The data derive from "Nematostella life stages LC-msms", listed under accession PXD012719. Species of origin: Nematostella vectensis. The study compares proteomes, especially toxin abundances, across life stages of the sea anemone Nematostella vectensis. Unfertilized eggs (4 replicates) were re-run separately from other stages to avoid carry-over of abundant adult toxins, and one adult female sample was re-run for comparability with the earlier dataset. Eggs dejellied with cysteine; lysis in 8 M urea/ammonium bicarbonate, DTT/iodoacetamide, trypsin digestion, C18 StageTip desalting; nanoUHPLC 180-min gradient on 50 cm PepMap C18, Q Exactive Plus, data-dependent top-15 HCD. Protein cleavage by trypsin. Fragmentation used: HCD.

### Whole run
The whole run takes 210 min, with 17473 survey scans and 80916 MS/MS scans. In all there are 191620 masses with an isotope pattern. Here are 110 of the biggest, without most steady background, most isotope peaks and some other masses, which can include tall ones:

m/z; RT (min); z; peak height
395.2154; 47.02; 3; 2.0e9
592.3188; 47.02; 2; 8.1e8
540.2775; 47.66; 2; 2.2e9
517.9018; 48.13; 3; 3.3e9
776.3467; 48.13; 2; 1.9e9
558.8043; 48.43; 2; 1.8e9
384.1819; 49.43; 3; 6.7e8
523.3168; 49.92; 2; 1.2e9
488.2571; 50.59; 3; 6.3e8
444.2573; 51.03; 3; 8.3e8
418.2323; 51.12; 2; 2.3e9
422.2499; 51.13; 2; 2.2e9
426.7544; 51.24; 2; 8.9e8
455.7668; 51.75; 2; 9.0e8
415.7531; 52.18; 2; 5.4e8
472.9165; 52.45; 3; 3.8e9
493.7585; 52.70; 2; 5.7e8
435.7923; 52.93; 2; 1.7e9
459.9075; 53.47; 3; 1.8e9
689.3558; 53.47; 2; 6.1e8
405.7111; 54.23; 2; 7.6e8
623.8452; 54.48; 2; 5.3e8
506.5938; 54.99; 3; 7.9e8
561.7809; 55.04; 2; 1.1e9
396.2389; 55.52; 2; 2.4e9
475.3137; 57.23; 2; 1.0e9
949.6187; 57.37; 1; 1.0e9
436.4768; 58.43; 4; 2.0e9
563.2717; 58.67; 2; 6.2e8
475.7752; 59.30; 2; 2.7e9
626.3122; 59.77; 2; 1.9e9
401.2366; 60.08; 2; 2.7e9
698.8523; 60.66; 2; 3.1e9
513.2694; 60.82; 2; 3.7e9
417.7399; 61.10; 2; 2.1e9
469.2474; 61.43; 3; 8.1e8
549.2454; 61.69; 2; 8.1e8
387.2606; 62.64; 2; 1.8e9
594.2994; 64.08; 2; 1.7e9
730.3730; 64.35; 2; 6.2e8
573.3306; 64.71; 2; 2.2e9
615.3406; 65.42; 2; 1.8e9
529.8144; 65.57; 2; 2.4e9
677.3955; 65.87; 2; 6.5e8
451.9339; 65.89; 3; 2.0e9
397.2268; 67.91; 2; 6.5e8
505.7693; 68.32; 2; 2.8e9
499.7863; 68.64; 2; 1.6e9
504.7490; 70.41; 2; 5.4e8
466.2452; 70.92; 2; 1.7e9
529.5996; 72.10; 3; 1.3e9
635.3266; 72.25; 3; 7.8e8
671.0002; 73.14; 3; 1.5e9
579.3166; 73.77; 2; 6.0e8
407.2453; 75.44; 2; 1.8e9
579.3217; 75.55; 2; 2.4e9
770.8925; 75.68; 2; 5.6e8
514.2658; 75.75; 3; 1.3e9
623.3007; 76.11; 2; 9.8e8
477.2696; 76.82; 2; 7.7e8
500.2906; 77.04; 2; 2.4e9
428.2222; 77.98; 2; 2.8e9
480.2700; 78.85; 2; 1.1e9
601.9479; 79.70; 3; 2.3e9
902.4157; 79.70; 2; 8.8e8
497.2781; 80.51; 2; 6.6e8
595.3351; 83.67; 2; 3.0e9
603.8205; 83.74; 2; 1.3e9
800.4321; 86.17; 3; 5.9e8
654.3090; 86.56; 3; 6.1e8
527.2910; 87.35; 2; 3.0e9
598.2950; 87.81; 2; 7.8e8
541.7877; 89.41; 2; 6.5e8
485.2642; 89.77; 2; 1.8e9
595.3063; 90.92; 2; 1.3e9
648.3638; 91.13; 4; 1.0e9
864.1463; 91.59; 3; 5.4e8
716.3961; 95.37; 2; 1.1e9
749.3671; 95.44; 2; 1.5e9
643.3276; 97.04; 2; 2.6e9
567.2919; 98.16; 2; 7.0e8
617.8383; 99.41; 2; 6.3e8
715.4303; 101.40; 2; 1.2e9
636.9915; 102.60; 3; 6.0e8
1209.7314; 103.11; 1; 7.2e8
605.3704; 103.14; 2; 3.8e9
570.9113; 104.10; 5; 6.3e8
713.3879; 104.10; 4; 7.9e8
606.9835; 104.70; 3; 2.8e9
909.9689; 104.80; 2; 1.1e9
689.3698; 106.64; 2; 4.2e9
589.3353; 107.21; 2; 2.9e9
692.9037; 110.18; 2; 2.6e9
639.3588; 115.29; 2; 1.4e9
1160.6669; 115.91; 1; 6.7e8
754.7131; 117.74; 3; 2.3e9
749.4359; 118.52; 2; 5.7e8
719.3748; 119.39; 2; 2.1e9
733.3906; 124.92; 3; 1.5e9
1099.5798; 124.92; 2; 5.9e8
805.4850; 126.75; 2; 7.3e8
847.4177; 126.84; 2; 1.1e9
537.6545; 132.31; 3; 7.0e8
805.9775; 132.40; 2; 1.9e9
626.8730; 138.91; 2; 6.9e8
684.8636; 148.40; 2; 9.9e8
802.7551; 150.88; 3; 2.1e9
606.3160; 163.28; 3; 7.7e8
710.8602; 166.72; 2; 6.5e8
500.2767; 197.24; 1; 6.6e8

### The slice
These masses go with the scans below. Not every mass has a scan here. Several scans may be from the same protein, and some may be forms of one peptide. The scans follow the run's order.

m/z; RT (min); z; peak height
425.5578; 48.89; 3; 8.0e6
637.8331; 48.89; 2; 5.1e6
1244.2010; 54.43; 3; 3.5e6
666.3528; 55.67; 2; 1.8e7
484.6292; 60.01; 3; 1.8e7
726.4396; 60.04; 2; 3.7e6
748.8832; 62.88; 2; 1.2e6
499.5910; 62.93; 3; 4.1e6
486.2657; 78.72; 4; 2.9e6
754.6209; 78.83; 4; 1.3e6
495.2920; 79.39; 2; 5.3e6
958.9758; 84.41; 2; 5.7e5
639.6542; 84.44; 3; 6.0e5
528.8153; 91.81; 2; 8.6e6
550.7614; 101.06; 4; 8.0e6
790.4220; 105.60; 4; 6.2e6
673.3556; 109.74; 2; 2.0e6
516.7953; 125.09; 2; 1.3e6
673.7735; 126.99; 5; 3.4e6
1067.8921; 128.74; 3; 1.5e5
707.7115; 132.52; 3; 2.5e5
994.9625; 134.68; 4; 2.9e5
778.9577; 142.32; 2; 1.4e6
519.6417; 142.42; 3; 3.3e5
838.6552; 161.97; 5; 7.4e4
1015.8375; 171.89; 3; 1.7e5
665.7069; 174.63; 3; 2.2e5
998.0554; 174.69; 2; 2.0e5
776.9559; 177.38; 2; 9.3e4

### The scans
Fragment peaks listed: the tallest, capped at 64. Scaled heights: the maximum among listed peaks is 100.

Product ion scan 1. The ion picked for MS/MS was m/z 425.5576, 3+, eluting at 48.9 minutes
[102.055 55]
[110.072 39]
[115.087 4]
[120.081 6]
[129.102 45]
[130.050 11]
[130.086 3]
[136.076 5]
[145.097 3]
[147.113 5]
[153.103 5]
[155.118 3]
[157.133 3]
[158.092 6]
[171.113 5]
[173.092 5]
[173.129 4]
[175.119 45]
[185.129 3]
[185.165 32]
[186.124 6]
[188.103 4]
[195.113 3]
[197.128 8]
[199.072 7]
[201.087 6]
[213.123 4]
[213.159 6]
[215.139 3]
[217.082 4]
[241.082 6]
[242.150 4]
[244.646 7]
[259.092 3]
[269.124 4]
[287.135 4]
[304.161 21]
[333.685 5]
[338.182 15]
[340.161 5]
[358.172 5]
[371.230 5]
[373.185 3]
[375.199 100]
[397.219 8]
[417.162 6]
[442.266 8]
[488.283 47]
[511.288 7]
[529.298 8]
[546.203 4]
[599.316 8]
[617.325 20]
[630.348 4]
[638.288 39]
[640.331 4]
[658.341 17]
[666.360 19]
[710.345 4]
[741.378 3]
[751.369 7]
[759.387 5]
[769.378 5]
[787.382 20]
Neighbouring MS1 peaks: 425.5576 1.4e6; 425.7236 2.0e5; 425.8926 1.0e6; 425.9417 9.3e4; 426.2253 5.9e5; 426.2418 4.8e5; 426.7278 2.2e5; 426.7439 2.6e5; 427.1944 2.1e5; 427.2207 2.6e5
Matches: {"KIEASEEIAER": "99%"}
Source protein: Prohibitin (NEMVEDRAFT_v1g177481, A7RG85)
Interpreted peaks:
m/z 375.199: y3+
m/z 102.055: immonium E
m/z 488.283: y4+
m/z 175.119: y1+
m/z 304.161: y2+
m/z 787.382: b7+
m/z 617.325: y5+
m/z 658.341: b6+
m/z 442.266: b4+
m/z 529.298: b5+
m/z 599.316: y5-H2O+
m/z 199.072: int SE-H2O
m/z 511.288: b5-H2O+
m/z 244.646: y4++
m/z 201.087: int EA
m/z 241.082: int EE-H2O
m/z 158.092: y1-NH3+
m/z 417.162: int EASE
m/z 371.230: b3+
m/z 769.378: b7-H2O+
m/z 759.387: a7+
m/z 173.092: int EA-CO
m/z 358.172: y3-NH3+
m/z 188.103: y3++
m/z 640.331: b6-H2O+
m/z 630.348: a6+
m/z 213.123: b4-NH3++
m/z 217.082: int SE
m/z 287.135: y2-NH3+
m/z 259.092: int EE
m/z 185.129: int IA
m/z 157.133: int IA-CO

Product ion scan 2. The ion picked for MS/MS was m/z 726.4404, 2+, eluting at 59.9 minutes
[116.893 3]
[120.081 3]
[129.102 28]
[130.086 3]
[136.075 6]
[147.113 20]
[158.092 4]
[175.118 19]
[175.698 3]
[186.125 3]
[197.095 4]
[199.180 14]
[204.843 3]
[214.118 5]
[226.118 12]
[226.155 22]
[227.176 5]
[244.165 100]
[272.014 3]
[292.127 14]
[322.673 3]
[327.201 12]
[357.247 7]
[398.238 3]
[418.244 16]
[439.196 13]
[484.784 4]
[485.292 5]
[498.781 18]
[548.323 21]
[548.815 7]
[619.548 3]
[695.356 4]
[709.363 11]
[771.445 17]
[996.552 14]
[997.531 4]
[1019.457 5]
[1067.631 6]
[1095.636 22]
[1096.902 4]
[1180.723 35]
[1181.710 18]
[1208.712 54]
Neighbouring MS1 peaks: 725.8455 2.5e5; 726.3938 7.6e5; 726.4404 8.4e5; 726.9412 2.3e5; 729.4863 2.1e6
Matches: {"ILYRPQPQVLPK": "99%"}
Source protein: Prohibitin (NEMVEDRAFT_v1g177481, A7RG85)
Interpreted peaks:
m/z 244.165: y2+
m/z 1208.712: b10+
m/z 1180.723: a10+
m/z 129.102: y1-H2O+
m/z 226.155: y2-H2O+
m/z 1095.636: b9+
m/z 548.323: b9++
m/z 147.113: y1+
m/z 498.781: b8++
m/z 771.445: b6+
m/z 996.552: b8+
m/z 199.180: a2+
m/z 226.118: int PQ
m/z 357.247: y3+
m/z 1067.631: a9+
m/z 136.075: immonium Y
m/z 227.176: b2+
m/z 130.086: y1-NH3+

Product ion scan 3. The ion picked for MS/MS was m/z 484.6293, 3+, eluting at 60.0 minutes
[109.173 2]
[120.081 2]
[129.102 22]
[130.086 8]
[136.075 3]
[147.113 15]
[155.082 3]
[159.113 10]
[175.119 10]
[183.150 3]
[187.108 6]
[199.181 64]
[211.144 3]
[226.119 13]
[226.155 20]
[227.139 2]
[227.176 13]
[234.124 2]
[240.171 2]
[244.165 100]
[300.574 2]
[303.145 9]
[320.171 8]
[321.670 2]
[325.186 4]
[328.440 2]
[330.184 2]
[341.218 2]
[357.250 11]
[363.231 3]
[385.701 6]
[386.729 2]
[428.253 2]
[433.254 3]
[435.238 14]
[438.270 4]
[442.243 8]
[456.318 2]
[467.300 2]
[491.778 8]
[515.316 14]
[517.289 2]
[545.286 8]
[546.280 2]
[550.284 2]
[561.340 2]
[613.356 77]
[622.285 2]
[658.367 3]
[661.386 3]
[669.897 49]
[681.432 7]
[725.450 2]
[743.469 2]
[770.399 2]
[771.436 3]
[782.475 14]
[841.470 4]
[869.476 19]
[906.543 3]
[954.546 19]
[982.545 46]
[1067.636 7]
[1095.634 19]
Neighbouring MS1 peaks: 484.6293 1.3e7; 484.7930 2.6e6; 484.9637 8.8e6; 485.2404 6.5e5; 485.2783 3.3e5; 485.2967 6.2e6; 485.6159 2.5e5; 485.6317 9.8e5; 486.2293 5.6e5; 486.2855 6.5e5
The same neutral mass as scan 2, in a different charge state and at about the same time. The peaks in common include that scan's b2+, b9+, y1+, y2+ and y3+.
Matches: {"ILYRPQPQVLPK": "99%"}
Source protein: Prohibitin (NEMVEDRAFT_v1g177481, A7RG85)
Interpreted peaks:
m/z 244.165: y2+
m/z 613.356: y10++
m/z 199.181: a2+
m/z 669.897: y11++
m/z 129.102: y1-H2O+
m/z 226.155: y2-H2O+
m/z 1095.634: b9+
m/z 147.113: y1+
m/z 227.176: b2+
m/z 226.119: int PQ
m/z 357.250: y3+
m/z 545.286: int YRPQ
m/z 130.086: y1-NH3+
m/z 320.171: int YR
m/z 681.432: y6+
m/z 1067.636: a9+
m/z 438.270: int PQVL
m/z 325.186: int PQV
m/z 661.386: y11-NH3++
m/z 211.144: int LP
m/z 433.254: int LYR
m/z 136.075: immonium Y
m/z 183.150: int LP-CO
m/z 906.543: y8+
m/z 341.218: y6++
m/z 456.318: y4+
m/z 227.139: y2-NH3+

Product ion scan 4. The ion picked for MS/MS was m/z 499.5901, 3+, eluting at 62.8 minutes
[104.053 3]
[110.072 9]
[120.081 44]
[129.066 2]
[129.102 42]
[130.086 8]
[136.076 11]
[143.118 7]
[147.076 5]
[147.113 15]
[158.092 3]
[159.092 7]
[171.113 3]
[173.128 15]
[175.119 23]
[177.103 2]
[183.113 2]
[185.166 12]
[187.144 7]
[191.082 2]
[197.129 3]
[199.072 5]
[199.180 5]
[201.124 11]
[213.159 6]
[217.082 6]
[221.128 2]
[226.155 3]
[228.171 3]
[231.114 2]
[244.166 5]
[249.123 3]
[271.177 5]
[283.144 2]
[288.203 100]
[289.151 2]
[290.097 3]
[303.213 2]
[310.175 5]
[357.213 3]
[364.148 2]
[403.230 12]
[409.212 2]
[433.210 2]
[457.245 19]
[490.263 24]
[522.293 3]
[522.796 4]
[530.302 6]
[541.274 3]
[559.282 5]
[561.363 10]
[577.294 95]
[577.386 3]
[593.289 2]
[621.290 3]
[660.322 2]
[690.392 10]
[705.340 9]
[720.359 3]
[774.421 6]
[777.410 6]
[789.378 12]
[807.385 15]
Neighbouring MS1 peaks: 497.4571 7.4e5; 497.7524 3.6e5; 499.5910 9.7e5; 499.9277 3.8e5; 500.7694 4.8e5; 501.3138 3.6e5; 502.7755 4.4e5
Matches: {"VKEFSESLSSDIR": "98%"}
Source protein: Phosphatase PP2A regulatory subunit A/Splicing factor 3B subunit 1-like HEAT repeat domain-containing protein (NEMVEDRAFT_v1g237453, A7SRI7)
Interpreted peaks:
m/z 288.203: y2+
m/z 577.294: y5+
m/z 120.081: immonium F
m/z 490.263: y4+
m/z 175.119: y1+
m/z 173.128: int SL-CO
m/z 807.385: b7+
m/z 403.230: y3+
m/z 789.378: b7-H2O+
m/z 201.124: int SL
m/z 777.410: y7+
m/z 217.082: int SE
m/z 199.072: int SE-H2O
m/z 559.282: y5-H2O+
m/z 271.177: y2-NH3+
m/z 228.171: b2+
m/z 158.092: y1-NH3+
m/z 357.213: b3+
m/z 720.359: b6+
m/z 290.097: int SSD
m/z 289.151: y5++
m/z 183.113: int SL-H2O
m/z 364.148: int EFS

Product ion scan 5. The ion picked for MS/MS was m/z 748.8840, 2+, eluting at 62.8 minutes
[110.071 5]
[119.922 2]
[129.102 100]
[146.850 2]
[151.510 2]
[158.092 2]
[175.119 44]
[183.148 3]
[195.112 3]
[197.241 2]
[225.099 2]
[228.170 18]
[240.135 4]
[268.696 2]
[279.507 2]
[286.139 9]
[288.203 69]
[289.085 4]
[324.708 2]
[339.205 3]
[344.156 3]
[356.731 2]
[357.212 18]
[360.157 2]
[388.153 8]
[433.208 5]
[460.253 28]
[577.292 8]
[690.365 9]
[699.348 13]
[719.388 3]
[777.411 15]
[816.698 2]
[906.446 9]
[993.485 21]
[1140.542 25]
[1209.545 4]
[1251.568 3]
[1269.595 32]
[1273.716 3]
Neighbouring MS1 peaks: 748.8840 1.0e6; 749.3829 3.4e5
Same neutral mass as scan 4, in a different charge state and at about the same time. Recurring here: scan 4's b2+, b3+, y1+, y2+, y5+ and y7+.
Matches: {"VKEFSESLSSDIR": "99%"}
Source protein: Phosphatase PP2A regulatory subunit A/Splicing factor 3B subunit 1-like HEAT repeat domain-containing protein (NEMVEDRAFT_v1g237453, A7SRI7)
Interpreted peaks:
m/z 288.203: y2+
m/z 175.119: y1+
m/z 1269.595: y11+
m/z 1140.542: y10+
m/z 993.485: y9+
m/z 228.170: b2+
m/z 357.212: b3+
m/z 777.411: y7+
m/z 699.348: y12++
m/z 906.446: y8+
m/z 690.365: y6+
m/z 577.292: y5+
m/z 1209.545: b11+
m/z 339.205: b3-H2O+
m/z 1251.568: y11-H2O+
m/z 158.092: y1-NH3+

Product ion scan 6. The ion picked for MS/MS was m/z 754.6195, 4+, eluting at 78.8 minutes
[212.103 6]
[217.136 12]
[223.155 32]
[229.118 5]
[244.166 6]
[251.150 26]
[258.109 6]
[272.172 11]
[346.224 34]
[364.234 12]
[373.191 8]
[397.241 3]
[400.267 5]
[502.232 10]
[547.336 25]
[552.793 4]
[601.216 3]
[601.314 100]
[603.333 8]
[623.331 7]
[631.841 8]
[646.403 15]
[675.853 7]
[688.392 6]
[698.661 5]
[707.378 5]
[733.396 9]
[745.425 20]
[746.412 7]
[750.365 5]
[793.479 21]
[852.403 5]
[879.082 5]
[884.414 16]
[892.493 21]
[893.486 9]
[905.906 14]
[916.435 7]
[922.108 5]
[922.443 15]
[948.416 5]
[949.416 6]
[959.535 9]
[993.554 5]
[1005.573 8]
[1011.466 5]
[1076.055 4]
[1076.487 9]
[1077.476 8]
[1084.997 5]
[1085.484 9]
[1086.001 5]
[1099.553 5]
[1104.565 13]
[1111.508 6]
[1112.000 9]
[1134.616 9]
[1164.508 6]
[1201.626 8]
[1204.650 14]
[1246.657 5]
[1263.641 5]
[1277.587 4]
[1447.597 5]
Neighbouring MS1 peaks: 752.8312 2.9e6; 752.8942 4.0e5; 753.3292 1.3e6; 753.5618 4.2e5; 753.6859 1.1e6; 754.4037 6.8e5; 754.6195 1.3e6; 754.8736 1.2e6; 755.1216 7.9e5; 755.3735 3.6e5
Matches: {"HILPASNLSYTNHSC(+57.02)DPNAEFVFKPR selected as M+1": "99%"}
Source protein: Histone-lysine N-methyltransferase (NEMVEDRAFT_v1g220581, A7T0S8)
Interpreted peaks:
m/z 346.224: b3-H2O+
m/z 223.155: a2+
m/z 251.150: b2+
m/z 547.336: y4+
m/z 793.479: y6+
m/z 884.414: y23+++
m/z 646.403: y5+
m/z 922.443: y24+++ isotope
m/z 905.906: b16++
m/z 1204.650: y10+
m/z 364.234: b3+
m/z 272.172: y2+
m/z 733.396: b7+
m/z 1112.000: b20++ isotope
m/z 1076.487: y18-NH3++
m/z 212.103: int PN
m/z 1111.508: b20++
m/z 852.403: y14++
m/z 922.108: y24+++
m/z 400.267: y3+
m/z 1084.997: y18++
m/z 993.554: y8+
m/z 1011.466: b18++
m/z 1277.587: y22++
m/z 397.241: y6++

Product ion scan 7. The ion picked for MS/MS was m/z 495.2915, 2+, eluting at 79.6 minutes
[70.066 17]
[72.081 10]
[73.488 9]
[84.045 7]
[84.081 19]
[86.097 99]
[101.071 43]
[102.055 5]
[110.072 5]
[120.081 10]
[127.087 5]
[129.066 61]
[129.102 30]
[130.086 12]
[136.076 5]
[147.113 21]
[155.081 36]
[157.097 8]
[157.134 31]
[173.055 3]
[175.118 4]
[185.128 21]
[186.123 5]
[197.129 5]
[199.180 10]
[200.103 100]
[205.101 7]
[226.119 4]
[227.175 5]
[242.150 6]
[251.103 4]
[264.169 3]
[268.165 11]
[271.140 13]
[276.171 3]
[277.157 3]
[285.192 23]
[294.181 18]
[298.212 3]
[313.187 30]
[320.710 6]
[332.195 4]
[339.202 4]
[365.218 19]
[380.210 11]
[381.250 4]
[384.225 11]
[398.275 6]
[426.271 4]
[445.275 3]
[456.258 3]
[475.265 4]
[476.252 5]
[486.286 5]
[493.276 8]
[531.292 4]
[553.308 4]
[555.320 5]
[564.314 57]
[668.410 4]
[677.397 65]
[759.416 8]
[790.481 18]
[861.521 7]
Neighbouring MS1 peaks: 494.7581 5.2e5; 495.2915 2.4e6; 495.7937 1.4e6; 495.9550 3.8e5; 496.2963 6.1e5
Matches: {"GAALLAQAFK": "99%"}
Source protein: Prohibitin (NEMVEDRAFT_v1g177481, A7RG85)
Interpreted peaks:
m/z 200.103: b3+
m/z 86.097: immonium L/I
m/z 677.397: y6+
m/z 129.066: b2+
m/z 564.314: y5+
m/z 101.071: a2+
m/z 157.134: int AL-CO
m/z 313.187: b4+
m/z 129.102: y1-H2O+
m/z 285.192: a4+
m/z 147.113: y1+
m/z 185.128: int AL
m/z 365.218: y3+
m/z 84.081: immonium K-NH3
m/z 294.181: y2+
m/z 790.481: y7+
m/z 271.140: int AQA
m/z 130.086: y1-NH3+
m/z 384.225: int LAQA
m/z 120.081: immonium F
m/z 199.180: int LL-CO
m/z 493.276: y4+
m/z 861.521: y8+
m/z 84.045: immonium Q-NH3
m/z 398.275: a5+
m/z 227.175: int LL
m/z 486.286: p-H2O++
m/z 476.252: y4-NH3+
m/z 339.202: y6++
m/z 426.271: b5+
m/z 475.265: y4-H2O+
m/z 277.157: y2-NH3+
m/z 276.171: y2-H2O+
m/z 298.212: int ALL

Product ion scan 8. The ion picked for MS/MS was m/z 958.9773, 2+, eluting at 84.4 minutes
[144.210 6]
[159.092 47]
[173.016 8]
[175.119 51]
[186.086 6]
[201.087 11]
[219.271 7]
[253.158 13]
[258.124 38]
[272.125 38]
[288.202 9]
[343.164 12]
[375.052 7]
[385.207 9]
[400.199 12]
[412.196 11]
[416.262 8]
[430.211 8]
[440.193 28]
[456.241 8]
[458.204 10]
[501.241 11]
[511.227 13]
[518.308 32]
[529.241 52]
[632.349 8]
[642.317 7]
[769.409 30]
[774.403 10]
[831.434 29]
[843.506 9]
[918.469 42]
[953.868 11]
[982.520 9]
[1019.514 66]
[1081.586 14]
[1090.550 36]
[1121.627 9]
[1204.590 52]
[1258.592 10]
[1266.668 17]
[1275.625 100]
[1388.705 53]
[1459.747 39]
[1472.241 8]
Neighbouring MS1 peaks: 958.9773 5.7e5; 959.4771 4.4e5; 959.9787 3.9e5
Matches: {"EAAWAIANATSGGTAEQIR": "99%"}
Source protein: Importin subunit alpha (NEMVEDRAFT_v1g169201, A7SD78)
Interpreted peaks:
m/z 1275.625: y13+
m/z 1019.514: y10+
m/z 1388.705: y14+
m/z 1204.590: y12+
m/z 529.241: b5+
m/z 175.119: y1+
m/z 159.092: immonium W
m/z 918.469: y9+
m/z 1459.747: y15+
m/z 272.125: b3+
m/z 258.124: int AW
m/z 1090.550: y11+
m/z 831.434: y8+
m/z 440.193: b4-H2O+
m/z 511.227: b5-H2O+
m/z 400.199: int AAWA
m/z 201.087: b2+
m/z 1258.592: y13-NH3+
m/z 774.403: y7+
m/z 458.204: b4+
m/z 288.202: y2+
m/z 416.262: y3+
m/z 430.211: a4+
m/z 642.317: b6+
m/z 186.086: int AN

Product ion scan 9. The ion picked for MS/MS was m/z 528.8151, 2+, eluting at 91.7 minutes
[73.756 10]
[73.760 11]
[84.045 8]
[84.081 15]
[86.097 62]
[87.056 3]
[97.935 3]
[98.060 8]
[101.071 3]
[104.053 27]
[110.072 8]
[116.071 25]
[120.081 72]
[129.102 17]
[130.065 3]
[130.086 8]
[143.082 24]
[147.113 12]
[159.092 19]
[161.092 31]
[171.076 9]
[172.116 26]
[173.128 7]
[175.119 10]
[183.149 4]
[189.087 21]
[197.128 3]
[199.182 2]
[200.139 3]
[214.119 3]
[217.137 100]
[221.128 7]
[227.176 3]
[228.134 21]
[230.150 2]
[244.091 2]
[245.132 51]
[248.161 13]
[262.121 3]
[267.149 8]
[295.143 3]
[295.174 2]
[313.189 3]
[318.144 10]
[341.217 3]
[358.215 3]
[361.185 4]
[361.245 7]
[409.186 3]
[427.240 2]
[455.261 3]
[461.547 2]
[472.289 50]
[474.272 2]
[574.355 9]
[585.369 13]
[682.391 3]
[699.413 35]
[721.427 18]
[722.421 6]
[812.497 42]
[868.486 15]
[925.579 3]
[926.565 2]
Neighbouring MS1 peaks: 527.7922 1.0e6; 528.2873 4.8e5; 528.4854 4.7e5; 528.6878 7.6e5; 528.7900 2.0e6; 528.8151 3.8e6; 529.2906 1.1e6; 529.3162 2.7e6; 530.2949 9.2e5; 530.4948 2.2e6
Matches: {"MLLNLPVTR": "99%"}
Source protein: Prohibitin (NEMVEDRAFT_v1g177481, A7RG85)
Interpreted peaks:
m/z 217.137: a2+
m/z 86.097: immonium L/I
m/z 245.132: b2+
m/z 472.289: y4+
m/z 812.497: y7+
m/z 699.413: y6+
m/z 104.053: immonium M
m/z 228.134: y4-NH3++
m/z 585.369: y5+
m/z 175.119: y1+
m/z 341.217: int LLN
m/z 87.056: immonium N
m/z 227.176: int LL
m/z 358.215: b3+
m/z 455.261: y4-NH3+
m/z 925.579: y8+
m/z 682.391: b6+
m/z 197.128: int PV

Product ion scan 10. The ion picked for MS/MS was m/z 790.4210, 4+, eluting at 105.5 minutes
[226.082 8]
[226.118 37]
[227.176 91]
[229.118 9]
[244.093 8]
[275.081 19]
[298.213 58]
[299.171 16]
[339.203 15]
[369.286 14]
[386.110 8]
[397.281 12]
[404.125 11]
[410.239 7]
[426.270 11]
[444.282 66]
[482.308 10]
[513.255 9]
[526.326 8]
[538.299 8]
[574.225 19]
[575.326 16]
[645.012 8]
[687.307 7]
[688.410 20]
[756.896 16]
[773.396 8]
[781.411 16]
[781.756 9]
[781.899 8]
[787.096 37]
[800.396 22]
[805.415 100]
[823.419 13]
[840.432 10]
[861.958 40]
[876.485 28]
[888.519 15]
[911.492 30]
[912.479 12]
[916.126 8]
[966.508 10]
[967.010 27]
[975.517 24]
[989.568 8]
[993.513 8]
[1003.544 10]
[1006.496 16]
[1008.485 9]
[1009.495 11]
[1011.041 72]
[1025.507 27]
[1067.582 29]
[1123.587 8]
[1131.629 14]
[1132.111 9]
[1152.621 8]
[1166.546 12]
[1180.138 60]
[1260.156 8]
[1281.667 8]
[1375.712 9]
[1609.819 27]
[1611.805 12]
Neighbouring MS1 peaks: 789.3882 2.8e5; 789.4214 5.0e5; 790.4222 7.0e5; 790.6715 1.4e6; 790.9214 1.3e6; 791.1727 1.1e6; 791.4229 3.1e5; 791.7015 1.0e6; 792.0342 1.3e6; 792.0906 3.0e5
Matches: {"LLAVENC(+57.02)PQIAQVLPHEDKDSILMPTVK": "99%"}
Source protein: Phosphatase PP2A regulatory subunit A/Splicing factor 3B subunit 1-like HEAT repeat domain-containing protein (NEMVEDRAFT_v1g237453, A7SRI7)
Interpreted peaks:
m/z 805.415: y14++
m/z 227.176: b2+
m/z 1011.041: y18++
m/z 444.282: y4+
m/z 1180.138: y21++
m/z 298.213: b3+
m/z 861.958: y15++
m/z 787.096: y21+++
m/z 226.118: int PQ
m/z 911.492: y16++
m/z 1067.582: y19++
m/z 967.010: y17-NH3++
m/z 1025.507: b9+
m/z 1609.819: y14+
m/z 975.517: y17++
m/z 800.396: b7+
m/z 688.410: y6+
m/z 275.081: int NC(+57.02)
m/z 575.326: y5+
m/z 299.171: int AQV
m/z 756.896: y13++
m/z 888.519: y8+
m/z 339.203: int PQI
m/z 369.286: a4+
m/z 397.281: b4+
m/z 1009.495: b9-NH3+ isotope
m/z 404.125: int ENC(+57.02)
m/z 426.270: y4-H2O+
m/z 840.432: y22+++
m/z 966.508: y17-H2O++
m/z 1003.544: y9+
m/z 229.118: int VE
m/z 1008.485: b9-NH3+
m/z 1375.712: y12+
m/z 244.093: int EN
m/z 226.082: int EN-H2O
m/z 1260.156: y22++
m/z 526.326: b5+
m/z 386.110: int ENC(+57.02)-H2O
m/z 538.299: int PQIAQ
m/z 410.239: int PQIA

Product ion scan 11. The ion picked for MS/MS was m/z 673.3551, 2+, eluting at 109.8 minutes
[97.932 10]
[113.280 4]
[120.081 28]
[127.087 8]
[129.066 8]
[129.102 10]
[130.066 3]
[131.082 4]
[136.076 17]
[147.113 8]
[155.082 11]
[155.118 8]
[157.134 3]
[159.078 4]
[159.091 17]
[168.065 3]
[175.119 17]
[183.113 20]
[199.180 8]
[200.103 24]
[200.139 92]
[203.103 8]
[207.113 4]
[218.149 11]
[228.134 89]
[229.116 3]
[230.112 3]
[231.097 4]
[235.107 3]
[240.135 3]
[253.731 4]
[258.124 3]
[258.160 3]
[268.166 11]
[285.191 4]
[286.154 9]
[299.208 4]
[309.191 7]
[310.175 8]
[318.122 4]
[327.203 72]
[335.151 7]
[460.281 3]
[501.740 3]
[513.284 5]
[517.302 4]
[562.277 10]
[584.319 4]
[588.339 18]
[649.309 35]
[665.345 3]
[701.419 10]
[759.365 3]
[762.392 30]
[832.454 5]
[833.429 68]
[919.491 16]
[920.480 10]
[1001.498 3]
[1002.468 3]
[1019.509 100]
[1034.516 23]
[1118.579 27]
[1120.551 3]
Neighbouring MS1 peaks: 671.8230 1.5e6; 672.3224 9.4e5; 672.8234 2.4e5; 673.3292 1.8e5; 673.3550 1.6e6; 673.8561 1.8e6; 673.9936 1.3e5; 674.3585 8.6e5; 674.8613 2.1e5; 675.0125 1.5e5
Matches: {"NLVWALSNLC(+57.02)R": "99%"}
Source protein: Importin subunit alpha (NEMVEDRAFT_v1g169201, A7SD78)
Interpreted peaks:
m/z 1019.509: y8+
m/z 200.139: a2+
m/z 228.134: b2+
m/z 327.203: b3+
m/z 833.429: y7+
m/z 649.309: y5+
m/z 762.392: y6+
m/z 1118.579: y9+
m/z 159.091: immonium W
m/z 175.119: y1+
m/z 562.277: y4+
m/z 286.154: int VW
m/z 310.175: b3-NH3+
m/z 335.151: y2+
m/z 309.191: b3-H2O+
m/z 513.284: b4+
m/z 299.208: a3+
m/z 318.122: y2-NH3+
m/z 584.319: b5+
m/z 258.124: int WA
m/z 501.740: y8-NH3++
m/z 258.160: int VW-CO
m/z 1001.498: y8-H2O+

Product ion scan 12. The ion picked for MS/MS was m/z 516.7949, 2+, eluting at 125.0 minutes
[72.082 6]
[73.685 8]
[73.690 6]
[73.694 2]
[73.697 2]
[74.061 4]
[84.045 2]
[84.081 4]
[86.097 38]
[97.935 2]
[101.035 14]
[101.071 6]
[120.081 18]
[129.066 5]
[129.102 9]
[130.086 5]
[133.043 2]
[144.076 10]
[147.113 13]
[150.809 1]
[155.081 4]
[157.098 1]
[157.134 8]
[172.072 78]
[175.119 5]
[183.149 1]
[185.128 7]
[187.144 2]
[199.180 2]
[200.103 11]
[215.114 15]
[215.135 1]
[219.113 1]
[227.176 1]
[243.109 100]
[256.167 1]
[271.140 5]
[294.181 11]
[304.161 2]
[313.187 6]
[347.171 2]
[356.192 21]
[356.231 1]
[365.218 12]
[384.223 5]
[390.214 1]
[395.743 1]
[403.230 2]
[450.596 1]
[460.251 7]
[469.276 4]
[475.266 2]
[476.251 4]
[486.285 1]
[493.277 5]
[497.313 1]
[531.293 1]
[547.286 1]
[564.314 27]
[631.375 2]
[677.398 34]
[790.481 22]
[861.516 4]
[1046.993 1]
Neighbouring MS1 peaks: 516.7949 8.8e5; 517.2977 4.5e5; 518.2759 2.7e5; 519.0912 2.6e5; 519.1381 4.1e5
Relative to scan 7, this peptide measures about 43.01 Da heavier. The peaks in common include that scan's y1+, y2+, y3+, y4+, y5+, y6+, y7+ and y8+. Moved by the same mass: that scan's b2+ to 172.072, b3+ to 243.109, b4+ to 356.192, b5+ to 469.276.
Matches: {"(+43.01)-GAALLAQAFK": "90%"}
Source protein: Prohibitin (NEMVEDRAFT_v1g177481, A7RG85)
Interpreted peaks:
m/z 243.109: b3+
m/z 172.072: b2+
m/z 86.097: immonium L/I
m/z 677.398: y6+
m/z 564.314: y5+
m/z 790.481: y7+
m/z 356.192: b4+
m/z 120.081: immonium F
m/z 215.114: a3+
m/z 101.035: b1+
m/z 147.113: y1+
m/z 365.218: y3+
m/z 200.103: int AQ
m/z 294.181: y2+
m/z 144.076: a2+
m/z 129.102: y1-H2O+
m/z 157.134: int AL-CO
m/z 185.128: int AL
m/z 101.071: immonium Q
m/z 313.187: int LAQ
m/z 130.086: y1-NH3+
m/z 384.223: int LAQA
m/z 493.277: y4+
m/z 271.140: int AQA
m/z 84.081: immonium K-NH3
m/z 476.251: y4-NH3+
m/z 469.276: b5+
m/z 861.516: y8+
m/z 199.180: int LL-CO
m/z 84.045: immonium Q-NH3
m/z 347.171: int QAF
m/z 475.266: y4-H2O+
m/z 227.176: int LL
m/z 219.113: int AF
m/z 395.743: y7++
m/z 547.286: y5-NH3+
m/z 256.167: int AAL

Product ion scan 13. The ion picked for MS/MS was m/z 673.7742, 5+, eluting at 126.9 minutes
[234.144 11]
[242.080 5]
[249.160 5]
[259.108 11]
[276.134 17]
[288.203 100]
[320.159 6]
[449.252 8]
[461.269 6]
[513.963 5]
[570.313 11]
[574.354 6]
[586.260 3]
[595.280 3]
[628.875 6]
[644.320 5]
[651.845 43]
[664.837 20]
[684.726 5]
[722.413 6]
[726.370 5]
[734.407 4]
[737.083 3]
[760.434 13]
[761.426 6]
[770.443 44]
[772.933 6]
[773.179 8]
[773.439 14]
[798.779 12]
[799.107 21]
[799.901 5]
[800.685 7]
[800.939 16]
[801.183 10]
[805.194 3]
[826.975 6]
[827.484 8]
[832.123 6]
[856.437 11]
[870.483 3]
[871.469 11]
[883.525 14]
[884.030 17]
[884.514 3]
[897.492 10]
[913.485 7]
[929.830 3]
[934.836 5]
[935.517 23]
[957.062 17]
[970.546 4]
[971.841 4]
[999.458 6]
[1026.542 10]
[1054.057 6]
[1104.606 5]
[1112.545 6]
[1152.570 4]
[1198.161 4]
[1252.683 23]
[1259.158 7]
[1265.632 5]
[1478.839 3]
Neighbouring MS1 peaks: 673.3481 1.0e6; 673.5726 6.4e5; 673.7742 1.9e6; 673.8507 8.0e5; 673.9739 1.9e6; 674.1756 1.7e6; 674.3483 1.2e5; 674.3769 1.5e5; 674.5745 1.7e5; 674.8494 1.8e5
Matches: {"FQGVKPDVVGEGTHFLIPWVQRPIIFDIR selected as M+1": "85%", "something else": "15%"}
Source protein: Prohibitin (NEMVEDRAFT_v1g177481, A7RG85)
Interpreted peaks:
m/z 288.203: y2+
m/z 770.443: y12++
m/z 935.517: y24+++
m/z 799.107: y20+++ isotope
m/z 276.134: b2+
m/z 957.062: y15++
m/z 884.030: y14++ isotope
m/z 883.525: y14++
m/z 798.779: y20+++
m/z 259.108: b2-NH3+
m/z 856.437: b16++
m/z 570.313: int WVQR
m/z 871.469: b8+
m/z 761.426: y12-H2O++
m/z 628.875: y10++
m/z 826.975: y13++
m/z 513.963: y12+++
m/z 1104.606: y18++
m/z 726.370: b14++
m/z 799.901: b15++
m/z 970.546: b9+

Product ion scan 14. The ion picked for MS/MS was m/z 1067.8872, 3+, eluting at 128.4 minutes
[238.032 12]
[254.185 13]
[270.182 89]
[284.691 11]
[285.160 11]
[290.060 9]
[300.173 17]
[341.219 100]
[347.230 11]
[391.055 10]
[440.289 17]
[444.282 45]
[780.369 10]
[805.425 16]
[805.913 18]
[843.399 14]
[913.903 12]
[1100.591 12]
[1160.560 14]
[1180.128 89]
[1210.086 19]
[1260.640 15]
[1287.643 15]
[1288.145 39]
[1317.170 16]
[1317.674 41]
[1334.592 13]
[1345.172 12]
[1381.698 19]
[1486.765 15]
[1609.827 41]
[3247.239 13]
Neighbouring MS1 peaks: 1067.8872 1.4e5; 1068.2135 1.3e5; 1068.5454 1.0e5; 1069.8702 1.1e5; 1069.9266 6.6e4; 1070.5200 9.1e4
Matches: {"(+43.01)-LLAVENC(+57.02)PQIAQVLPHEDKDSILMPTVK": "35%", "something else": "65%"}
Source protein: Phosphatase PP2A regulatory subunit A/Splicing factor 3B subunit 1-like HEAT repeat domain-containing protein (NEMVEDRAFT_v1g237453, A7SRI7), if the peptide is right
Interpreted peaks:
m/z 341.219: b3+
m/z 1180.128: y21++
m/z 270.182: b2+
m/z 444.282: y4+
m/z 1317.674: y23++ isotope
m/z 1609.827: y14+
m/z 1381.698: y24++
m/z 440.289: b4+
m/z 805.425: y14++
m/z 1317.170: y23++
m/z 843.399: b7+
m/z 347.230: y3+

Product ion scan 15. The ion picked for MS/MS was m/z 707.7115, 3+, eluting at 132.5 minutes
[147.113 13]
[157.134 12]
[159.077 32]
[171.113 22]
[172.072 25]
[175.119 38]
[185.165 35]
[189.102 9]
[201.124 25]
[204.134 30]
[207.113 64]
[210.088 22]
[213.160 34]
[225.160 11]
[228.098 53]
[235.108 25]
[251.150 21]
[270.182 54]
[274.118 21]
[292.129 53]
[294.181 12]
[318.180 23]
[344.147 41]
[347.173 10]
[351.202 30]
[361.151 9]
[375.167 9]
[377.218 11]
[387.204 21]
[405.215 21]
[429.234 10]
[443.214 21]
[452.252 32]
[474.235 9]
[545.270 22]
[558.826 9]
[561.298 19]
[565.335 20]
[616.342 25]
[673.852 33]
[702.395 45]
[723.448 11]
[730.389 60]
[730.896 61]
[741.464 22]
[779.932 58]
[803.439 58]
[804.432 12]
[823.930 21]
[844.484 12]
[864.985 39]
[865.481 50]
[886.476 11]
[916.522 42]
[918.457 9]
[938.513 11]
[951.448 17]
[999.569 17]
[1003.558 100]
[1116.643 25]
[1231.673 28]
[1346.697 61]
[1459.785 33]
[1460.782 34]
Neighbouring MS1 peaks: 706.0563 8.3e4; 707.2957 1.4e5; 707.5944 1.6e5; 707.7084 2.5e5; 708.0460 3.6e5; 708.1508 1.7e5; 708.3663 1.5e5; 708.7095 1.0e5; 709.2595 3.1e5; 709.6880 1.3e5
Matches: {"ASSFGLVLDDISLTHLTFGK": "99%"}
Source protein: Prohibitin (NEMVEDRAFT_v1g177481, A7RG85)
Interpreted peaks:
m/z 1003.558: y9+
m/z 207.113: int SF-CO
m/z 1346.697: y12+
m/z 730.896: y13++ isotope
m/z 730.389: y13++
m/z 779.932: y14++
m/z 803.439: y7+
m/z 270.182: int GLV
m/z 292.129: int SFG
m/z 228.098: b3-H2O+
m/z 865.481: y16++ isotope
m/z 702.395: y6+
m/z 916.522: y8+
m/z 344.147: int LDD
m/z 864.985: y16++
m/z 185.165: int LV-CO
m/z 1460.782: y13+ isotope
m/z 213.160: int LV
m/z 1459.785: y13+
m/z 673.852: y12++
m/z 159.077: b2+
m/z 452.252: y4+
m/z 204.134: y2+
m/z 351.202: y3+
m/z 1231.673: y11+
m/z 616.342: y11++
m/z 201.124: int IS
m/z 1116.643: y10+
m/z 235.108: int SF
m/z 318.180: int FGL
m/z 171.113: int GL
m/z 545.270: b6-H2O+
m/z 251.150: int HL
m/z 443.214: int VLDD
m/z 405.215: int SFGL
m/z 274.118: int SFG-H2O
m/z 565.335: y5+
m/z 147.113: y1+
m/z 938.513: y17++
m/z 429.234: int DISL
m/z 375.167: b4-H2O+
m/z 558.826: y10++

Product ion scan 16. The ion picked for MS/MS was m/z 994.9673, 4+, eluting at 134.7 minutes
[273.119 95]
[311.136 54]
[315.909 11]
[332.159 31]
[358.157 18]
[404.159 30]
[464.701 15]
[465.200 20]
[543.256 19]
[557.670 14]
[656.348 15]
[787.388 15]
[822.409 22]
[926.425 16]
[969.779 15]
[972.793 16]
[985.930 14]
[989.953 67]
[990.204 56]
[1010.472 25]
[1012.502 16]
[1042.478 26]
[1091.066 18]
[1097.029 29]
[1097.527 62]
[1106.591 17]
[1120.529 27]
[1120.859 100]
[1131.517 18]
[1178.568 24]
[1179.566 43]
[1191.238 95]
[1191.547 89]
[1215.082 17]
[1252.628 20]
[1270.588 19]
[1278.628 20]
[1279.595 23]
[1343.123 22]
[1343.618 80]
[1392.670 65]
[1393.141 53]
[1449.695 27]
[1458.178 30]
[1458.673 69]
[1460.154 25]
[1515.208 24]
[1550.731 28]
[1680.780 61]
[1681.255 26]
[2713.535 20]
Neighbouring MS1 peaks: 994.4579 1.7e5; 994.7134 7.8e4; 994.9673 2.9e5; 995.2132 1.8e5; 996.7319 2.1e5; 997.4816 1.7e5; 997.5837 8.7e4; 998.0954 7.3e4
Matches: {"QSGMPNPYAIMVEEAYGLDKMEFLQGHDNEQIYR selected as M+3": "70%", "QSGMPNPYAIMVEEAYGLDKMEFLQ(+0.98)GHDNEQIYR selected as M+2": "15%", "something else": "15%"}
The extra dalton could be deamidation or an isotope peak.
Source protein: Importin subunit alpha (NEMVEDRAFT_v1g169201, A7SD78)
Interpreted peaks (best match):
m/z 1120.859: y28+++ isotope
m/z 273.119: b3+
m/z 1343.618: y22++ isotope
m/z 1458.673: y24++ isotope
m/z 989.953: p-NH3++++
m/z 1392.670: y23++
m/z 1097.527: y18++ isotope
m/z 990.204: p-NH3++++ isotope
m/z 332.159: int PYA
m/z 404.159: b4+
m/z 1458.178: y24++
m/z 1097.029: y18++
m/z 1120.529: y28+++
m/z 1042.478: b10-NH3+
m/z 1178.568: y19++
m/z 1343.123: y22++
m/z 822.409: y6+
m/z 543.256: int PNPYA
m/z 1131.517: y9+

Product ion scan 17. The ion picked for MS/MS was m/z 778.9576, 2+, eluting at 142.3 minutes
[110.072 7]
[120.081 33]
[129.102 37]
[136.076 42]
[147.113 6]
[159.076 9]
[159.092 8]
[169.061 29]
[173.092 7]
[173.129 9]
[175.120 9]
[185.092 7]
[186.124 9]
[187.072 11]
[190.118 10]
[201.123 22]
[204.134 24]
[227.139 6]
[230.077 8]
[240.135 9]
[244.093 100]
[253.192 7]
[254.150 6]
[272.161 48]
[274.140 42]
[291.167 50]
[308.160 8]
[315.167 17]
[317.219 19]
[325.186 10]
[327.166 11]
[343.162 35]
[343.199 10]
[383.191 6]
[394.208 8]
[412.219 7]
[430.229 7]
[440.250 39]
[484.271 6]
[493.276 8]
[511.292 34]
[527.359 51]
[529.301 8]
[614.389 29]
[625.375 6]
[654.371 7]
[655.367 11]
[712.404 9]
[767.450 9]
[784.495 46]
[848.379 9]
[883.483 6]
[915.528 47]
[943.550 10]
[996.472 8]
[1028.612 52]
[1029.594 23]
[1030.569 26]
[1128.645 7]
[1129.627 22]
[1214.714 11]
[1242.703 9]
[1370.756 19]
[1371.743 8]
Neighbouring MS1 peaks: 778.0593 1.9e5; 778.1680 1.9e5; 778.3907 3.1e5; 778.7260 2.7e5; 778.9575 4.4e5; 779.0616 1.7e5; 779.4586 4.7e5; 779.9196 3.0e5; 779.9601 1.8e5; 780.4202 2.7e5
Matches: {"SALASVIMGLSPLLGK": "99%"}
Source protein: Phosphatase PP2A regulatory subunit A/Splicing factor 3B subunit 1-like HEAT repeat domain-containing protein (NEMVEDRAFT_v1g237453, A7SRI7)
Interpreted peaks:
m/z 1028.612: y10+
m/z 527.359: y5+
m/z 272.161: b3+
m/z 915.528: y9+
m/z 784.495: y8+
m/z 129.102: y1-H2O+
m/z 511.292: b6-H2O+
m/z 614.389: y6+
m/z 1030.569: b11+
m/z 204.134: y2+
m/z 317.219: y3+
m/z 1214.714: y12+
m/z 325.186: b4-H2O+
m/z 343.199: b4+
m/z 159.076: b2+
m/z 186.124: y2-H2O+
m/z 529.301: b6+
m/z 430.229: b5+
m/z 412.219: b5-H2O+
m/z 147.113: y1+
m/z 254.150: b3-H2O+

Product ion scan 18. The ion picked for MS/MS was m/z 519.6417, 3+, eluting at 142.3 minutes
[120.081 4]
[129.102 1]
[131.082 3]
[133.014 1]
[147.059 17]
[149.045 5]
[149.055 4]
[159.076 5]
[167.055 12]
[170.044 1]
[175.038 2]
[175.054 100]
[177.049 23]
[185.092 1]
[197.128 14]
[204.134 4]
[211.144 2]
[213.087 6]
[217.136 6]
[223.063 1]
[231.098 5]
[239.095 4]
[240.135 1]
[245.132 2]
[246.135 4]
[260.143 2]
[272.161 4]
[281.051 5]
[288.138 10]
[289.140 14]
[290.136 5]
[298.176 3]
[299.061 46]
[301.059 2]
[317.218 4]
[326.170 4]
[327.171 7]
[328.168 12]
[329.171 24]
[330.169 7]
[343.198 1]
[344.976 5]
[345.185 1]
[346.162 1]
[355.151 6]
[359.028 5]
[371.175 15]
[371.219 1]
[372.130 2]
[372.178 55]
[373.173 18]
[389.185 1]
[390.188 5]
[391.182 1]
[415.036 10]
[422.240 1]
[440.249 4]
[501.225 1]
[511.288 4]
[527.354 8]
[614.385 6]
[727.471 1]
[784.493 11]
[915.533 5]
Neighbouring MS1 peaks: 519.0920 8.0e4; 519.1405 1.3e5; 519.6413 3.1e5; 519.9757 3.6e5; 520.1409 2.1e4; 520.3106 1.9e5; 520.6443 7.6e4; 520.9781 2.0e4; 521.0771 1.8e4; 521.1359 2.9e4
The same neutral mass as scan 17, in a different charge state and at about the same time. Recurring here: scan 17's b3+, b4+, y2+, y3+, y5+, y6+, y8+ and y9+.
Matches: {"SALASVIMGLSPLLGK": "90%"}
Source protein: Phosphatase PP2A regulatory subunit A/Splicing factor 3B subunit 1-like HEAT repeat domain-containing protein (NEMVEDRAFT_v1g237453, A7SRI7)
Interpreted peaks:
m/z 784.493: y8+
m/z 527.354: y5+
m/z 614.385: y6+
m/z 915.533: y9+
m/z 159.076: b2+
m/z 272.161: b3+
m/z 511.288: b6-H2O+
m/z 204.134: y2+
m/z 317.218: y3+
m/z 131.082: a2+
m/z 129.102: y1-H2O+
m/z 727.471: y7+
m/z 343.198: b4+

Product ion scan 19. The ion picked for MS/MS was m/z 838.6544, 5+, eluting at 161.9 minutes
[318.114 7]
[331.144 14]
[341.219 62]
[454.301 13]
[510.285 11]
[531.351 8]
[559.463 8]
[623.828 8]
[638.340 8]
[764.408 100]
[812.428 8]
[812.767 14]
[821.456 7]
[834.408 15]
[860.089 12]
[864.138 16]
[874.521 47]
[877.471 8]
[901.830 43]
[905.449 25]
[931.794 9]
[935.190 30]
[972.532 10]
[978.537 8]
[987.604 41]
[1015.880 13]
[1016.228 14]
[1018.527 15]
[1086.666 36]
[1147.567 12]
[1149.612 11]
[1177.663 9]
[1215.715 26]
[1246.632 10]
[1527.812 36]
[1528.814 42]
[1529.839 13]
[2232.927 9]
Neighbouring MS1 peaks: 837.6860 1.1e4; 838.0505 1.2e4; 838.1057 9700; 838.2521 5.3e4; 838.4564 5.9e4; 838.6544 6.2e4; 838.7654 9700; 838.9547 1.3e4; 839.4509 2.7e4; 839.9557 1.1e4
Matches: {"LNIISNLDC(+57.02)VNQVIGVHQLSQSLLPAIVELAEDTKWR selected as M+3": "75%", "LNIISN(+0.98)LDC(+57.02)VNQVIGVHQLSQSLLPAIVELAEDTKWR selected as M+2": "5%", "something else": "20%"}
The extra dalton could be deamidation or an isotope peak.
Source protein: Phosphatase PP2A regulatory subunit A/Splicing factor 3B subunit 1-like HEAT repeat domain-containing protein (NEMVEDRAFT_v1g237453, A7SRI7), if the peptide is right
Interpreted peaks (best match):
m/z 764.408: y13++
m/z 341.219: b3+
m/z 901.830: y24+++
m/z 1528.814: y13+ isotope
m/z 1527.812: y13+
m/z 905.449: y7+
m/z 864.138: y23+++
m/z 834.408: y6+
m/z 1018.527: y8+
m/z 454.301: b4+
m/z 1147.567: y9+
m/z 1246.632: y10+
m/z 623.828: y10++
m/z 638.340: b6-NH3+
m/z 812.428: y14-NH3++

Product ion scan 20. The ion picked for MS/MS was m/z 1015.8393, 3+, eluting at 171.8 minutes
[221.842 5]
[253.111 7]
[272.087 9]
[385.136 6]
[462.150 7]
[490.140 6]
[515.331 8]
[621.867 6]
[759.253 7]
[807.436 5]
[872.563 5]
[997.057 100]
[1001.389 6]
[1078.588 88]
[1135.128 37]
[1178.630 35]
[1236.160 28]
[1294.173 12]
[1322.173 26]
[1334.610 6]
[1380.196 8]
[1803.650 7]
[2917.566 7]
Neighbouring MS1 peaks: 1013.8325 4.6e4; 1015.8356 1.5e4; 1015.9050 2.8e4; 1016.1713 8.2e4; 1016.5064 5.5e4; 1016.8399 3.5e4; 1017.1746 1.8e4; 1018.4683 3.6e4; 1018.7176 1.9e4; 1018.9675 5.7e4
Matches: {"(+42.01)-ASSDGDDSLYPIAVLIDELRNEDVQLR": "90%"}
Source protein: Phosphatase PP2A regulatory subunit A/Splicing factor 3B subunit 1-like HEAT repeat domain-containing protein (NEMVEDRAFT_v1g237453, A7SRI7)
Interpreted peaks:
m/z 997.057: y17++
m/z 1078.588: y18++
m/z 1135.128: y19++
m/z 1236.160: y21++
m/z 1322.173: y23++
m/z 515.331: y4+
m/z 385.136: b4-H2O+

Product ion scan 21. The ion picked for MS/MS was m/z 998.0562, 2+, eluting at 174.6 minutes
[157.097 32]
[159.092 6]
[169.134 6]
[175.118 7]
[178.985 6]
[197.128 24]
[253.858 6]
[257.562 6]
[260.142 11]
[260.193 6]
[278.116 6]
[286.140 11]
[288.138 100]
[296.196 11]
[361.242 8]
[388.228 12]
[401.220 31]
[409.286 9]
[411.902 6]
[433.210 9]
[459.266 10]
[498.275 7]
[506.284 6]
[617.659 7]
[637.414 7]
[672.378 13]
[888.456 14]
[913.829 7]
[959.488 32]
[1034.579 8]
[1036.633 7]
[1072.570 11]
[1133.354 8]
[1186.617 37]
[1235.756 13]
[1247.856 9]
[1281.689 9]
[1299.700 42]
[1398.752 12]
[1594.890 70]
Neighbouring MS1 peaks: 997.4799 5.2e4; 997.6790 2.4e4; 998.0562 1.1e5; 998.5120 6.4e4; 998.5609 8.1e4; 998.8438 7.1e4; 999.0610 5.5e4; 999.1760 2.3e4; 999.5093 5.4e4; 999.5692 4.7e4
Matches: {"(+43.01)-LMLPVVLNLATDNVANVR": "85%", "something else": "15%"}
Source protein: Phosphatase PP2A regulatory subunit A/Splicing factor 3B subunit 1-like HEAT repeat domain-containing protein (NEMVEDRAFT_v1g237453, A7SRI7)
Interpreted peaks:
m/z 288.138: b2+
m/z 1594.890: y15+
m/z 1299.700: y12+
m/z 1186.617: y11+
m/z 959.488: y9+
m/z 157.097: b1+
m/z 401.220: b3+
m/z 197.128: int PV
m/z 888.456: y8+
m/z 672.378: y6+
m/z 388.228: y3+
m/z 1398.752: y13+
m/z 260.142: a2+
m/z 1072.570: y10+
m/z 296.196: int PVV
m/z 459.266: y4+
m/z 1281.689: y12-H2O+
m/z 498.275: b4+
m/z 1036.633: b9+
m/z 175.118: y1+
m/z 169.134: int PV-CO

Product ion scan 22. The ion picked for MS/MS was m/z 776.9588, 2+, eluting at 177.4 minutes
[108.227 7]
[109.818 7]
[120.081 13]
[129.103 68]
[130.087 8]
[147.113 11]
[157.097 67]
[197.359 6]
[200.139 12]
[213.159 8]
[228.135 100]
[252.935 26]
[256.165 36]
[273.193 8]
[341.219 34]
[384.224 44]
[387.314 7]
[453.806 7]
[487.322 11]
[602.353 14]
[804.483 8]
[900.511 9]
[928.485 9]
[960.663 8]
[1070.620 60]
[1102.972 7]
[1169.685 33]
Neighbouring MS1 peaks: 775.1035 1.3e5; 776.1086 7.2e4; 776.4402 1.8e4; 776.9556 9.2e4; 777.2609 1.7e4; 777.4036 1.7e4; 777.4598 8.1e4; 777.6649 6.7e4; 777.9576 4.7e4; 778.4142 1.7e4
Matches: {"(+43.01)-IVQVGLNALDNILK": "85%", "something else": "15%"}
Source protein: Importin subunit alpha (NEMVEDRAFT_v1g169201, A7SD78)
Interpreted peaks:
m/z 228.135: int VQ
m/z 129.103: a1+
m/z 157.097: b1+
m/z 1070.620: y10+
m/z 384.224: b3+
m/z 256.165: b2+
m/z 341.219: int NIL
m/z 1169.685: y11+
m/z 602.353: y5+
m/z 200.139: int VQ-CO
m/z 147.113: y1+
m/z 487.322: y4+
m/z 900.511: y8+
m/z 130.087: y1-NH3+

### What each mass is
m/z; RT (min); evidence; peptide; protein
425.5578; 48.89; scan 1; KIEASEEIAER; Prohibitin (A7RG85)
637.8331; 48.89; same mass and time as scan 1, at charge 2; KIEASEEIAER; Prohibitin (A7RG85)
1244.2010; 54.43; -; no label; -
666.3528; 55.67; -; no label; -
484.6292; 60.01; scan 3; ILYRPQPQVLPK; Prohibitin (A7RG85)
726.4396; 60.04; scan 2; ILYRPQPQVLPK; Prohibitin (A7RG85)
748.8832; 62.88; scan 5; VKEFSESLSSDIR; Phosphatase PP2A regulatory subunit A/Splicing factor 3B subunit 1-like HEAT repeat domain-containing protein (A7SRI7)
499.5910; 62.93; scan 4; VKEFSESLSSDIR; Phosphatase PP2A regulatory subunit A/Splicing factor 3B subunit 1-like HEAT repeat domain-containing protein (A7SRI7)
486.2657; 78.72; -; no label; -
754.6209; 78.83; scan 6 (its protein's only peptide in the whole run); HILPASNLSYTNHSC(+57.02)DPNAEFVFKPR selected as M+1; Histone-lysine N-methyltransferase (A7T0S8) (rests on one peptide)
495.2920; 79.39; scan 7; GAALLAQAFK; Prohibitin (A7RG85)
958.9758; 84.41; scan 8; EAAWAIANATSGGTAEQIR; Importin subunit alpha (A7SD78)
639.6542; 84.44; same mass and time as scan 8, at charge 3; EAAWAIANATSGGTAEQIR; Importin subunit alpha (A7SD78)
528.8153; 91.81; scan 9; MLLNLPVTR; Prohibitin (A7RG85)
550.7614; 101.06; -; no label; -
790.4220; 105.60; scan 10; LLAVENC(+57.02)PQIAQVLPHEDKDSILMPTVK; Phosphatase PP2A regulatory subunit A/Splicing factor 3B subunit 1-like HEAT repeat domain-containing protein (A7SRI7)
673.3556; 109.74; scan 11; NLVWALSNLC(+57.02)R; Importin subunit alpha (A7SD78)
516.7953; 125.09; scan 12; (+43.01)-GAALLAQAFK; Prohibitin (A7RG85)
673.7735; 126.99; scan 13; FQGVKPDVVGEGTHFLIPWVQRPIIFDIR selected as M+1; Prohibitin (A7RG85)
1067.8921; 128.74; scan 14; (+43.01)-LLAVENC(+57.02)PQIAQVLPHEDKDSILMPTVK (only a guess); Phosphatase PP2A regulatory subunit A/Splicing factor 3B subunit 1-like HEAT repeat domain-containing protein (A7SRI7), if the peptide is right
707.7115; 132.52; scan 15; ASSFGLVLDDISLTHLTFGK; Prohibitin (A7RG85)
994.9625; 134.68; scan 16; QSGMPNPYAIMVEEAYGLDKMEFLQGHDNEQIYR selected as M+3 (uncertain); Importin subunit alpha (A7SD78)
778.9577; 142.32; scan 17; SALASVIMGLSPLLGK; Phosphatase PP2A regulatory subunit A/Splicing factor 3B subunit 1-like HEAT repeat domain-containing protein (A7SRI7)
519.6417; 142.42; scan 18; SALASVIMGLSPLLGK; Phosphatase PP2A regulatory subunit A/Splicing factor 3B subunit 1-like HEAT repeat domain-containing protein (A7SRI7)
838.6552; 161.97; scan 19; LNIISNLDC(+57.02)VNQVIGVHQLSQSLLPAIVELAEDTKWR selected as M+3 (uncertain); Phosphatase PP2A regulatory subunit A/Splicing factor 3B subunit 1-like HEAT repeat domain-containing protein (A7SRI7), if the peptide is right
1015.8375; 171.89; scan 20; (+42.01)-ASSDGDDSLYPIAVLIDELRNEDVQLR; Phosphatase PP2A regulatory subunit A/Splicing factor 3B subunit 1-like HEAT repeat domain-containing protein (A7SRI7)
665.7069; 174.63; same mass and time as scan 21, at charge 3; (+43.01)-LMLPVVLNLATDNVANVR; Phosphatase PP2A regulatory subunit A/Splicing factor 3B subunit 1-like HEAT repeat domain-containing protein (A7SRI7)
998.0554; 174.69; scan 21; (+43.01)-LMLPVVLNLATDNVANVR; Phosphatase PP2A regulatory subunit A/Splicing factor 3B subunit 1-like HEAT repeat domain-containing protein (A7SRI7)
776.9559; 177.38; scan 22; (+43.01)-IVQVGLNALDNILK; Importin subunit alpha (A7SD78)

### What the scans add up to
- Scans 1, 2, 3, 7, 9, 12, 13 and 15: 6 peptides of Prohibitin (NEMVEDRAFT_v1g177481, A7RG85). These scans cover residues 42-70, 94-105, 158-177, 220-229, 240-250 and 266-274 of its 274 residues.
- Scans 4, 5, 10, 17, 18, 20 and 21: 5 peptides of Phosphatase PP2A regulatory subunit A/Splicing factor 3B subunit 1-like HEAT repeat domain-containing protein (NEMVEDRAFT_v1g237453, A7SRI7). These scans cover residues 2-28, 222-249, 306-318, 343-358 and 520-537 of its 586 residues. Scans 14 and 19 may belong here too.
- Scans 8, 11, 16 and 22: 4 peptides of Importin subunit alpha (NEMVEDRAFT_v1g169201, A7SD78). These scans cover residues 221-231, 389-407, 429-442 and 450-483 of its 527 residues.